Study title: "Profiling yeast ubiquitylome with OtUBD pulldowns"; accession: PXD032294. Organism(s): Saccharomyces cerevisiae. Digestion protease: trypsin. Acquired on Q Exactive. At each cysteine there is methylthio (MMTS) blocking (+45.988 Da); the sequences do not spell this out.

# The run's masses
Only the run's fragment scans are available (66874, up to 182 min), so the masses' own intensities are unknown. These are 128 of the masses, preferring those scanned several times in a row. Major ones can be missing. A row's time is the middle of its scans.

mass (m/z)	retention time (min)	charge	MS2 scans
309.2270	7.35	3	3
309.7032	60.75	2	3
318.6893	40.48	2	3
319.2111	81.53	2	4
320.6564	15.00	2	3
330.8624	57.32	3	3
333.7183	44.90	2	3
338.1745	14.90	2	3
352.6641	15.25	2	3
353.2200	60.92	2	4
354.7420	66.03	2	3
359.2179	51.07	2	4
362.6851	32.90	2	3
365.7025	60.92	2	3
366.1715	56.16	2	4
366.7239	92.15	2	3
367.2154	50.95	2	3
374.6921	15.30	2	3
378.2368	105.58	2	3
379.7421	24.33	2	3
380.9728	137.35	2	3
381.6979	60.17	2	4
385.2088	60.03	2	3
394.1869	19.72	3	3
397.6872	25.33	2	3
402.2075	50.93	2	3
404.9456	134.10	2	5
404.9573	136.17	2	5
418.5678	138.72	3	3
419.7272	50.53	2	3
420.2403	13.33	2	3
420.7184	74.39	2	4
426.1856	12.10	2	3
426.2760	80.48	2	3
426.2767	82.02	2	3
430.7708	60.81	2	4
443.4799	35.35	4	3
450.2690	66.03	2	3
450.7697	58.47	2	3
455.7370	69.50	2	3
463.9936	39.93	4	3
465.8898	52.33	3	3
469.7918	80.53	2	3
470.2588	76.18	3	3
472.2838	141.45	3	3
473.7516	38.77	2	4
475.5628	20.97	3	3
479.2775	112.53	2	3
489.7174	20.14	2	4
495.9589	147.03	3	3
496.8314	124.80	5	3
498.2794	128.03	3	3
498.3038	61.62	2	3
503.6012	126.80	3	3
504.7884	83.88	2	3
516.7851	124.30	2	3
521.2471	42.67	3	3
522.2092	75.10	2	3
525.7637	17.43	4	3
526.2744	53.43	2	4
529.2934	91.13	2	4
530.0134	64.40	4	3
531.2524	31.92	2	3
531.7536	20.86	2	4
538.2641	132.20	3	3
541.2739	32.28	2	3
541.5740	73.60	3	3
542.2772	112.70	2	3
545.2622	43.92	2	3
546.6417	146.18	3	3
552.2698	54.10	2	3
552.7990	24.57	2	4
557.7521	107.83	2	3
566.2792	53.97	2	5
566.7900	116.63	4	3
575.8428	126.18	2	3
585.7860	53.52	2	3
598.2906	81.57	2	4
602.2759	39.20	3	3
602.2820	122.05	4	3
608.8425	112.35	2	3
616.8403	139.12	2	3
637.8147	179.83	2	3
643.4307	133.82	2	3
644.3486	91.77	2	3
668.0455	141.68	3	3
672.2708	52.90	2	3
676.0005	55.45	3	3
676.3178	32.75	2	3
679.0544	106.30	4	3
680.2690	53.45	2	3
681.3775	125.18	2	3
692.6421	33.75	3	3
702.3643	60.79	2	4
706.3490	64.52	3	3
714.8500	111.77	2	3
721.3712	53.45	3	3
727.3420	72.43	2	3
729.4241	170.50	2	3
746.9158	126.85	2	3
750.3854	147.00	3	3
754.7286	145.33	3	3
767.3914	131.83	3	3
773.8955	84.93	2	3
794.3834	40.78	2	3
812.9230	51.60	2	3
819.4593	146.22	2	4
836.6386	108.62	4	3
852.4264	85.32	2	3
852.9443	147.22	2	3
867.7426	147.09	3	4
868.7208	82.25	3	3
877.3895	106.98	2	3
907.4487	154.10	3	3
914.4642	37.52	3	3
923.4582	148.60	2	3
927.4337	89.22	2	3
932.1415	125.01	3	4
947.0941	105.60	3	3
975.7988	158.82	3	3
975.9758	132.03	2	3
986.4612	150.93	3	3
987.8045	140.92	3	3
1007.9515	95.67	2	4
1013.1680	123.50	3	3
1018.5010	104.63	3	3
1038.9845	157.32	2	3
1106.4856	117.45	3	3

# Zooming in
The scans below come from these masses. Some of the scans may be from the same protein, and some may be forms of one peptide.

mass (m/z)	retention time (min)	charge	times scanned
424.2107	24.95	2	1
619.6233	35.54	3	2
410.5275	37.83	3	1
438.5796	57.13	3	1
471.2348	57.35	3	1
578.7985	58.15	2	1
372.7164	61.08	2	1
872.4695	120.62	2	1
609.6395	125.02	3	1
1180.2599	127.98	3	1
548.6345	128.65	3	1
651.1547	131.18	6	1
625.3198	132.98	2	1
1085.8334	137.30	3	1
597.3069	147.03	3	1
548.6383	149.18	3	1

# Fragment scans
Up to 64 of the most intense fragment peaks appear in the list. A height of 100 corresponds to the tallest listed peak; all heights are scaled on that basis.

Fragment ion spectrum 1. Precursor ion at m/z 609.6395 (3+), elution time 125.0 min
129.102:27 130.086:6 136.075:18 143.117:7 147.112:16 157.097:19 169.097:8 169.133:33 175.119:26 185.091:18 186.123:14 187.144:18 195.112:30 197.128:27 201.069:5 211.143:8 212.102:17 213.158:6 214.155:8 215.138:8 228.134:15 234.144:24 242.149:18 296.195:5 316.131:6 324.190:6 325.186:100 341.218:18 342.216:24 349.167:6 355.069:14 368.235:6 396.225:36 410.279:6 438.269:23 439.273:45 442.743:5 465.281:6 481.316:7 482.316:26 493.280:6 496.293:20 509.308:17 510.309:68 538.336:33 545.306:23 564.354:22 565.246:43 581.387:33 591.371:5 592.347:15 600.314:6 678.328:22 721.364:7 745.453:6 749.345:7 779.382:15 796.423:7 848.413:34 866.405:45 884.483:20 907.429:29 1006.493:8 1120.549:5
Top candidate: SPSSFKDVISTITDDSK (firm, 99%)
From: General negative regulator of transcription subunit 1 (CDC39, P25655)
Assigned peaks:
129.10  y1-H2O
130.09  y1-NH3
147.11  y1
157.10  a2
185.09  b2
234.14  y2
349.17  y3
565.25  y5
678.33  y6
749.35  b7
779.38  y7
848.41  b8
866.41  y8

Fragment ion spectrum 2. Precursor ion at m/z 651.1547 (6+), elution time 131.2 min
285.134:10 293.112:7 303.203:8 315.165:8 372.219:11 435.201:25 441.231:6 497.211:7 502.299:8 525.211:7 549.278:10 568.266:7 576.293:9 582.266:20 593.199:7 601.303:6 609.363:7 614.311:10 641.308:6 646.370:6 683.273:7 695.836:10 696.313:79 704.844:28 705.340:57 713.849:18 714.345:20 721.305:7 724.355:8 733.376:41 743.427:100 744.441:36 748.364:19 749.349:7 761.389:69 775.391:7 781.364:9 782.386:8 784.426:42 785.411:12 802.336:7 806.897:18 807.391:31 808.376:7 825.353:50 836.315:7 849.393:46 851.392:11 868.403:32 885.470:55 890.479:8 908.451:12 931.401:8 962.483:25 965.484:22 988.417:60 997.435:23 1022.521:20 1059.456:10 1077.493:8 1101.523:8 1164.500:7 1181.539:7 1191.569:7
Top candidate: no reliable match

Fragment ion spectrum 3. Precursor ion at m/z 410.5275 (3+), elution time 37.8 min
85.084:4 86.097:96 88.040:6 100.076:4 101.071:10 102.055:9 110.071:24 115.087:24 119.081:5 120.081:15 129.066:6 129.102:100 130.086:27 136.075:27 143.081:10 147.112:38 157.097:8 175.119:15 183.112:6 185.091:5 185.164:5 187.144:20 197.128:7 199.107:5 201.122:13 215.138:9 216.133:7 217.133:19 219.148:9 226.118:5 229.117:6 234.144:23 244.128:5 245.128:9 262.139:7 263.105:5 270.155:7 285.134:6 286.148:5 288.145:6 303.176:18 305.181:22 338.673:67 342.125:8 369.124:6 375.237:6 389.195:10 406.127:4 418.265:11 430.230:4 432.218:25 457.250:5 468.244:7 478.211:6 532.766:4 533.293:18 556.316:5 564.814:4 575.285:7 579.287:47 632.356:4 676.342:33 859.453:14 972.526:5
Top candidate: M(+15.99)EEYKDLASK (firm, 99%)
From: UBA domain-containing protein RUP1 (RUP1, Q12242)
Assigned peaks:
86.10  L/I immonium
88.04  D immonium
102.06  E immonium
129.10  y1-H2O
130.09  y1-NH3
136.08  Y immonium
147.11  y1
201.12  y4-NH3 2+
216.13  y2-H2O
234.14  y2
305.18  y3
389.20  parent-CH4SO 3+
406.13  b3
418.27  y4
468.24  y8-H2O 2+
532.77  y9-H2O 2+
533.29  y5

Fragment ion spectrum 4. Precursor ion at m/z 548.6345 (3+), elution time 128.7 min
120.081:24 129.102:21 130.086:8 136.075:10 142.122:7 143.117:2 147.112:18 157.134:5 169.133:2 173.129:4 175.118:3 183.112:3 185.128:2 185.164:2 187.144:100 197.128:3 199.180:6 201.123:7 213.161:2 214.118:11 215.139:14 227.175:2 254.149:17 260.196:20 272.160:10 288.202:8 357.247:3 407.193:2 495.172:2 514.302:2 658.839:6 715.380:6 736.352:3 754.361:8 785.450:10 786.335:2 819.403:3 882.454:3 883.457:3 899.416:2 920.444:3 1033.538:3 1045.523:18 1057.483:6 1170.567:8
Top candidate: TILSAIYKDTYDIK (firm, 99%)
From: General negative regulator of transcription subunit 1 (CDC39, P25655)
Assigned peaks:
129.10  y1-H2O
130.09  y1-NH3
136.08  Y immonium
147.11  y1
157.13  internal-AI-CO
173.13  internal-LS-CO
183.11  internal-LS-H2O
185.13  internal-AI
187.14  a2
197.13  b2-H2O
199.18  internal-IL-CO
201.12  internal-LS
215.14  b2
227.18  internal-IL
254.15  internal-LSA-H2O
260.20  y2
272.16  internal-LSA
407.19  internal-YKD
495.17  internal-DTYD
658.84  y11 2+
715.38  y12 2+
736.35  y6-H2O
754.36  y6
882.45  y7
883.46  y7 iso1
1045.52  y8

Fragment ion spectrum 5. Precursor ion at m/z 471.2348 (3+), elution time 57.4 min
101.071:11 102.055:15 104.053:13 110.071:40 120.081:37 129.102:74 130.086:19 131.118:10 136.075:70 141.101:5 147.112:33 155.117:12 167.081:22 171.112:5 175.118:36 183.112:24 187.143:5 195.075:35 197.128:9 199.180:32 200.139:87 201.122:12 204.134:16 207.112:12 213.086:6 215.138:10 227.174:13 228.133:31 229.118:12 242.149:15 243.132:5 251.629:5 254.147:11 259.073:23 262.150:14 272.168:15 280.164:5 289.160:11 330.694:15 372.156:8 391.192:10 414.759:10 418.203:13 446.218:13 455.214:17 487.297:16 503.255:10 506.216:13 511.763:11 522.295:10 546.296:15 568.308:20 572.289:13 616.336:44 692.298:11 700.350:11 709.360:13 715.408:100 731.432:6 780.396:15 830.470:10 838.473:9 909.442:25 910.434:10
Top candidate: EM(+15.99)LIEAYKENR (firm, 99%)
From: General negative regulator of transcription subunit 1 (CDC39, P25655)
Assigned peaks:
102.06  a1
104.05  M immonium
136.08  Y immonium
175.12  y1
213.09  b2-CH4SO
259.07  b2-H2O
289.16  y2
372.16  b3-H2O
418.20  y3
446.22  y7-H2O 2+
503.26  b4
511.76  y8 2+
546.30  y4
568.31  y9 2+
709.36  y5
780.40  y6
909.44  y7

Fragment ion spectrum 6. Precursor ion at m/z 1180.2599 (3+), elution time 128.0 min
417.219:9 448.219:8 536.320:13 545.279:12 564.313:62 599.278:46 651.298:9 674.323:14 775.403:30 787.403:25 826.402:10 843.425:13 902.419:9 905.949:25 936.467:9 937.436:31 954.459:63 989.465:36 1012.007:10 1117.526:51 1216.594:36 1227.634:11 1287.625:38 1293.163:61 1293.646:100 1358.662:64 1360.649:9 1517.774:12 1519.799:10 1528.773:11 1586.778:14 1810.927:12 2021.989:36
Top candidate: LNQPSQSAQPPGVNVPNPQGGIAAVQSDLEQNQR (good, 90%)
From: General negative regulator of transcription subunit 1 (CDC39, P25655)
Assigned peaks:
417.22  y3
545.28  y4
564.31  internal-PPGVNV
599.28  internal-PSQSAQ
651.30  b6-NH3
674.32  y5
787.40  y6
826.40  b8
902.42  y7
905.95  y17 2+
936.47  b9-H2O
937.44  b9-NH3
954.46  b9
989.47  y8
1117.53  y9
1216.59  y10
1287.63  y11
1293.16  y25 2+
1358.66  y12
1517.77  b15
1528.77  y14
1810.93  y17
2021.99  y19

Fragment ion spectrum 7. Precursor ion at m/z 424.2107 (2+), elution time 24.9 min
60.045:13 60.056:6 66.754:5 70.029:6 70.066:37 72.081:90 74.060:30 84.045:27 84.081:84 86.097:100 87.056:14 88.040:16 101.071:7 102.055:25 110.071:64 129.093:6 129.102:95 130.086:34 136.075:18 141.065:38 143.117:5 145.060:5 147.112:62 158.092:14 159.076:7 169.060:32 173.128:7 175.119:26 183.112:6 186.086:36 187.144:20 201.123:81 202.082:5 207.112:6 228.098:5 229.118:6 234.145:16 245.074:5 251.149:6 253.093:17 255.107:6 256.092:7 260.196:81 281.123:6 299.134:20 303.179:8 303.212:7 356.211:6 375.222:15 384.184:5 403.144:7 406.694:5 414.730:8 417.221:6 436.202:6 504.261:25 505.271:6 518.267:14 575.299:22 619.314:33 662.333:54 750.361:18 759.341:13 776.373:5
Top candidate: ANSAEDLK (firm, 99%)
From: Ankyrin repeat-containing protein YAR1 (YAR1, P46683)
Assigned peaks:
60.05  S immonium
84.05  E-H2O immonium
84.08  K-NH3 immonium
86.10  L/I immonium
87.06  N immonium
88.04  D immonium
102.06  E immonium
129.10  y1-H2O
130.09  y1-NH3
147.11  y1
158.09  a2
169.06  b2-NH3
186.09  b2
255.11  b3-H2O
256.09  b3-NH3
260.20  y2
375.22  y3
403.14  internal-SAED
504.26  y4
575.30  y5
662.33  y6
759.34  y7-NH3
776.37  y7

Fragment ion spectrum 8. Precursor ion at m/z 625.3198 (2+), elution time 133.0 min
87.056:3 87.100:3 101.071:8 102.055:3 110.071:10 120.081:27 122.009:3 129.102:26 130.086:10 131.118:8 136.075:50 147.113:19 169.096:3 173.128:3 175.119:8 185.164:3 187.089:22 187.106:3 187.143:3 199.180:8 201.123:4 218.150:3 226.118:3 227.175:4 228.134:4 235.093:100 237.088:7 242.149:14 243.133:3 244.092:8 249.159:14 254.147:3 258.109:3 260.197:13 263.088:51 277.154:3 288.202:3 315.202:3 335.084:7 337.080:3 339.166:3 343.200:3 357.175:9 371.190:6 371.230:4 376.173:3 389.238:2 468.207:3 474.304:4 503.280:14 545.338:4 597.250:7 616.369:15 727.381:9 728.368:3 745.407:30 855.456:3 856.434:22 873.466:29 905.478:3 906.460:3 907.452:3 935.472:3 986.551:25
Top candidate: CLLQEINELK as its M+1 isotope (firm, 99%)
From: UBA domain-containing protein RUP1 (RUP1, Q12242)
Assigned peaks:
87.06  N immonium
101.07  Q immonium
102.06  E immonium
122.01  a1
129.10  y1-H2O
130.09  y1-NH3
147.11  y1
199.18  internal-LL-CO
227.18  internal-LL
228.13  internal-IN
235.09  a2
242.15  internal-LQ
243.13  internal-EI
244.09  internal-NE
258.11  internal-QE
260.20  y2
263.09  b2
339.17  internal-EIN-H2O
357.18  internal-EIN
371.19  internal-LQE
371.23  y3-H2O
376.17  b3
389.24  y3
503.28  y4
616.37  y5
745.41  y6
855.46  y7-H2O
856.43  y7-NH3
873.47  y7
986.55  y8

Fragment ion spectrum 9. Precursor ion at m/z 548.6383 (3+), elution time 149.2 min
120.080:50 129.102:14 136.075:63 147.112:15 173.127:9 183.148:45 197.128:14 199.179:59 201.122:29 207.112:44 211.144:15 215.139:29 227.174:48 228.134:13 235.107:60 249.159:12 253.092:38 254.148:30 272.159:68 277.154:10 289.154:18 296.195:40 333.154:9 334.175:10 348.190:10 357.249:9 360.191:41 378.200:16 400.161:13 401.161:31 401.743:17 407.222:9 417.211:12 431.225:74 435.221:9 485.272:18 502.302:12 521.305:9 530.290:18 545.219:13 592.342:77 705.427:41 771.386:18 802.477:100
Top candidate: IIINSDDAPIANFLK (firm, 99%)
From: General negative regulator of transcription subunit 1 (CDC39, P25655)
Assigned peaks:
120.08  F immonium
129.10  y1-H2O
147.11  y1
199.18  a2
227.17  b2
333.15  internal-ANF
401.74  y7 2+
521.31  y4
592.34  y5
705.43  y6
771.39  b7
802.48  y7

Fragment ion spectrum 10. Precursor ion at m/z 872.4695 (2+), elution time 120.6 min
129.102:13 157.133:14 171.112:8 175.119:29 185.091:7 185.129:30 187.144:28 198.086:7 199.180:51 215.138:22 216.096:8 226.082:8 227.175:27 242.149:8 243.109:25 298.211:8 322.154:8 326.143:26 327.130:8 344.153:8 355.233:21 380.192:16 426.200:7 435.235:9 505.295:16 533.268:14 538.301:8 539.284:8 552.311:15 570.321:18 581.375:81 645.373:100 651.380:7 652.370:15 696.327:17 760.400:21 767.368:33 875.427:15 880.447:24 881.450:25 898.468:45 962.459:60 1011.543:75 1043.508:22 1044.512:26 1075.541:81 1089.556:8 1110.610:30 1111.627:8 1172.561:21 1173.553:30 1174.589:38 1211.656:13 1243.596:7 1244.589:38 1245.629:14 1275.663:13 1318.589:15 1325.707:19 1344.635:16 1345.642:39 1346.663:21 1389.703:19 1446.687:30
Top candidate: LIQNTVLSDDPILM(+15.99)R (firm, 99%)
From: General negative regulator of transcription subunit 1 (CDC39, P25655)
Assigned peaks:
175.12  y1
199.18  a2
227.18  b2
322.15  y2
326.14  internal-QNT-H2O
344.15  internal-QNT
355.23  b3
435.24  y3
552.31  b5-H2O
570.32  b5
581.38  y5-CH4SO
645.37  y5
651.38  b6-H2O
652.37  b6-NH3
760.40  y6
875.43  y7
962.46  y8
1011.54  y9-CH4SO
1075.54  y9
1110.61  y10-CH4SO
1211.66  y11-CH4SO
1275.66  y11
1325.71  y12-CH4SO
1389.70  y12

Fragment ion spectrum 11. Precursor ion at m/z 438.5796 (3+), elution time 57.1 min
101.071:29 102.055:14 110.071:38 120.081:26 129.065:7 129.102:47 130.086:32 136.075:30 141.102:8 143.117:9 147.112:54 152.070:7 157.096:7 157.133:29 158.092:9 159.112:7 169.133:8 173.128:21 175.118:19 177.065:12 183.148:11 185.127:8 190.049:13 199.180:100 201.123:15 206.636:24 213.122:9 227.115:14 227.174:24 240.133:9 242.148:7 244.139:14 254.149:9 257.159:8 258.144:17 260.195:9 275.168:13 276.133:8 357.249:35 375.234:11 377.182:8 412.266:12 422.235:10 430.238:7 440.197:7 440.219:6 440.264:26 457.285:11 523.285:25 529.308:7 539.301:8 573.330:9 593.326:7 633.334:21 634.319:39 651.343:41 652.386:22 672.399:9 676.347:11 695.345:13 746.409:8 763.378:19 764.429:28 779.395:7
Top candidate: SRPVQEM(+15.99)IPLK (firm, 99%)
From: General negative regulator of transcription subunit 1 (CDC39, P25655)
Assigned peaks:
101.07  Q immonium
102.06  E immonium
129.10  y1-H2O
130.09  y1-NH3
147.11  y1
227.12  b2-NH3
244.14  b2
260.20  y2
357.25  y3
412.27  a4
440.26  b4
746.41  y6

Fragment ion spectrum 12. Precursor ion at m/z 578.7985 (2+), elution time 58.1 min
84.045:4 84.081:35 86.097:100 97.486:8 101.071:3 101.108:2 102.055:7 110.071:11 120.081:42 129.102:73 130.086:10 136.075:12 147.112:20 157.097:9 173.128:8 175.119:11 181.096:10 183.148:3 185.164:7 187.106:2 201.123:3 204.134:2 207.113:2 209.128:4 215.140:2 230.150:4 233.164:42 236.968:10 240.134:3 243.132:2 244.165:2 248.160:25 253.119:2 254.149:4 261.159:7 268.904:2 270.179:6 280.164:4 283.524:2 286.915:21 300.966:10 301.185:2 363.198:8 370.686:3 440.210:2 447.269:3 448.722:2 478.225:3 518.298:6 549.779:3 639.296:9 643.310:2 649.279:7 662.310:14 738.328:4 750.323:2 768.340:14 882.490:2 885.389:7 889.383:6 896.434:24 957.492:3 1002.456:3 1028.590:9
Top candidate: FIKEFEDTK (firm, 99%)
From: General negative regulator of transcription subunit 1 (CDC39, P25655)
Assigned peaks:
84.05  E-H2O immonium
84.08  K-NH3 immonium
86.10  L/I immonium
101.11  K immonium
102.06  E immonium
120.08  F immonium
129.10  y1-H2O
130.09  y1-NH3
147.11  y1
230.15  y2-H2O
233.16  a2
248.16  y2
261.16  b2
440.21  y7-NH3 2+
448.72  y7 2+
518.30  b4
639.30  y5
750.32  y6-H2O
768.34  y6
896.43  y7

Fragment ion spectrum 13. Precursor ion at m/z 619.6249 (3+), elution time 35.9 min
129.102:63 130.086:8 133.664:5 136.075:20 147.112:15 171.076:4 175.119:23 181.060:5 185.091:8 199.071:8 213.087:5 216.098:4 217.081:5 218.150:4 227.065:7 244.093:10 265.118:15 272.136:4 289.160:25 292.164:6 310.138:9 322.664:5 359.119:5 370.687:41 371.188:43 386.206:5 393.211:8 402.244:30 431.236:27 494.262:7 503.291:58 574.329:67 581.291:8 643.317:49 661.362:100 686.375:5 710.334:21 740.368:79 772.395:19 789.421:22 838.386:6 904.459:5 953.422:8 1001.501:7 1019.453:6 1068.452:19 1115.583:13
Top candidate: KYTTSEQDDQSATINR (firm, 99%)
From: General negative regulator of transcription subunit 1 (CDC39, P25655)
Assigned peaks:
136.08  Y immonium
175.12  y1
199.07  internal-SE-H2O
216.10  internal-QS
217.08  internal-SE
244.09  internal-QD
265.12  internal-YT
272.14  y2-NH3
289.16  y2
292.16  b2
359.12  internal-QDD
386.21  y7-H2O 2+
393.21  b3
402.24  y3
494.26  b4
503.29  y4
574.33  y5
581.29  b5
661.36  y6
710.33  b6
772.40  y7-NH3
789.42  y7
838.39  b7
904.46  y8
953.42  b8
1068.45  b9

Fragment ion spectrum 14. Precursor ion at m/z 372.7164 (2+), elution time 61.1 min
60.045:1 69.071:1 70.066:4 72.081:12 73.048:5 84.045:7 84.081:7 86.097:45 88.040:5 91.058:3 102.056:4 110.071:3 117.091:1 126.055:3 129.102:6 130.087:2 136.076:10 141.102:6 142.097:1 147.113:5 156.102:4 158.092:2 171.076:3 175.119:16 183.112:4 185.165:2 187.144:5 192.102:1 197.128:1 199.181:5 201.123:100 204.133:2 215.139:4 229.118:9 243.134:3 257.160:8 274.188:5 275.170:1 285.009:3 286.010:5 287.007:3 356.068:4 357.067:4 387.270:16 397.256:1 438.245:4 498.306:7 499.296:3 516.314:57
Top candidate: DILQAGK (speculative, 25%)
From: General negative regulator of transcription subunit 1 (CDC39, P25655), if the peptide is right
Assigned peaks:
84.05  Q-NH3 immonium
84.08  K-NH3 immonium
86.10  L/I immonium
88.04  a1
129.10  y1-H2O
130.09  y1-NH3
147.11  y1
201.12  a2
204.13  y2
229.12  b2
257.16  y3-H2O
275.17  y3
516.31  y5

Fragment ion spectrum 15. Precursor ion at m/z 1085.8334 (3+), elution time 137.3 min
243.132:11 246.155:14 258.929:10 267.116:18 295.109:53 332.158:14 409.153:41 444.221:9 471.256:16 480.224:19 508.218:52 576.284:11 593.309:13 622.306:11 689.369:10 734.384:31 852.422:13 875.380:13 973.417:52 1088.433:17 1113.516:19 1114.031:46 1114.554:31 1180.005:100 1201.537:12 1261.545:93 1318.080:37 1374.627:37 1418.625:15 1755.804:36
Top candidate: M(+15.99)FNVLLYPEEEEEEEDVIRGGEQEEAR (good, 90%)
From: UBA domain-containing protein RUP1 (RUP1, Q12242)
Assigned peaks:
246.16  y2
267.12  a2
295.11  b2
409.15  b3
444.22  b4-CH4SO
480.22  a4
508.22  b4
734.38  b6
875.38  y8
1180.01  y20 2+
1261.55  y21 2+
1318.08  y22 2+
1374.63  y23 2+

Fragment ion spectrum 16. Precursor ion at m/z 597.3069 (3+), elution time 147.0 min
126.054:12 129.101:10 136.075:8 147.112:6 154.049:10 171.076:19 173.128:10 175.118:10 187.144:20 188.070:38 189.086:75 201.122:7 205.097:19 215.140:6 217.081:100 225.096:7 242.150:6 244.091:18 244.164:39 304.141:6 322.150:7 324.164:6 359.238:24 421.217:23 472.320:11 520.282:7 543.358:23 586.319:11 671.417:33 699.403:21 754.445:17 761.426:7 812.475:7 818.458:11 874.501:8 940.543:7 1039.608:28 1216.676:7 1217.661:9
Top candidate: STQDLADQLM(+15.99)QAIAIR (good, 90%)
From: General negative regulator of transcription subunit 1 (CDC39, P25655)
Assigned peaks:
171.08  b2-H2O
175.12  y1
189.09  b2
359.24  y3
472.32  y4
543.36  y5
671.42  y6
818.46  y7
Apparently also in the isolation window: SELPSHVVQLLDNLPK (3+, m/z 597.00): y1 147.11, b2 217.08, y2 244.16, y5 586.32, y6 699.40, y8 940.54, y9 1039.61

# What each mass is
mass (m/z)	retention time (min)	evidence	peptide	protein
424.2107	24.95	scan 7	ANSAEDLK	YAR1
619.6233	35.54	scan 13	KYTTSEQDDQSATINR	CDC39
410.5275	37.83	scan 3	M(+15.99)EEYKDLASK	RUP1
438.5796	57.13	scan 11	SRPVQEM(+15.99)IPLK	CDC39
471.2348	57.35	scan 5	EM(+15.99)LIEAYKENR	CDC39
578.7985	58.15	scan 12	FIKEFEDTK	CDC39
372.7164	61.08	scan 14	DILQAGK (only a guess)	CDC39, if the peptide is right
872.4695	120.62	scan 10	LIQNTVLSDDPILM(+15.99)R	CDC39
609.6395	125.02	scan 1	SPSSFKDVISTITDDSK	CDC39
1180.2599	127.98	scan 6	LNQPSQSAQPPGVNVPNPQGGIAAVQSDLEQNQR	CDC39
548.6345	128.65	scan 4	TILSAIYKDTYDIK	CDC39
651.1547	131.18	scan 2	unknown	-
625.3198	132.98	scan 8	CLLQEINELK as its M+1 isotope	RUP1
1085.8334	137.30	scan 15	M(+15.99)FNVLLYPEEEEEEEDVIRGGEQEEAR	RUP1
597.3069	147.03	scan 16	STQDLADQLM(+15.99)QAIAIR	CDC39
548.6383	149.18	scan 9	IIINSDDAPIANFLK	CDC39

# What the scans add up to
- Scans 1, 4, 5, 6, 9, 10, 11, 12, 13 and 16: 10 peptides of General negative regulator of transcription subunit 1 (CDC39, P25655). These scans cover residues 423-439, 446-460, 755-765, 907-917, 1209-1224, 1332-1365, 1513-1527, 1548-1556, 1907-1920 and 2084-2099 of its 2108 residues. Scan 14 may belong here too.
- Scans 3, 8 and 15: 3 peptides of UBA domain-containing protein RUP1 (RUP1, Q12242). These scans cover residues 346-372, 443-452 and 500-509 of its 671 residues.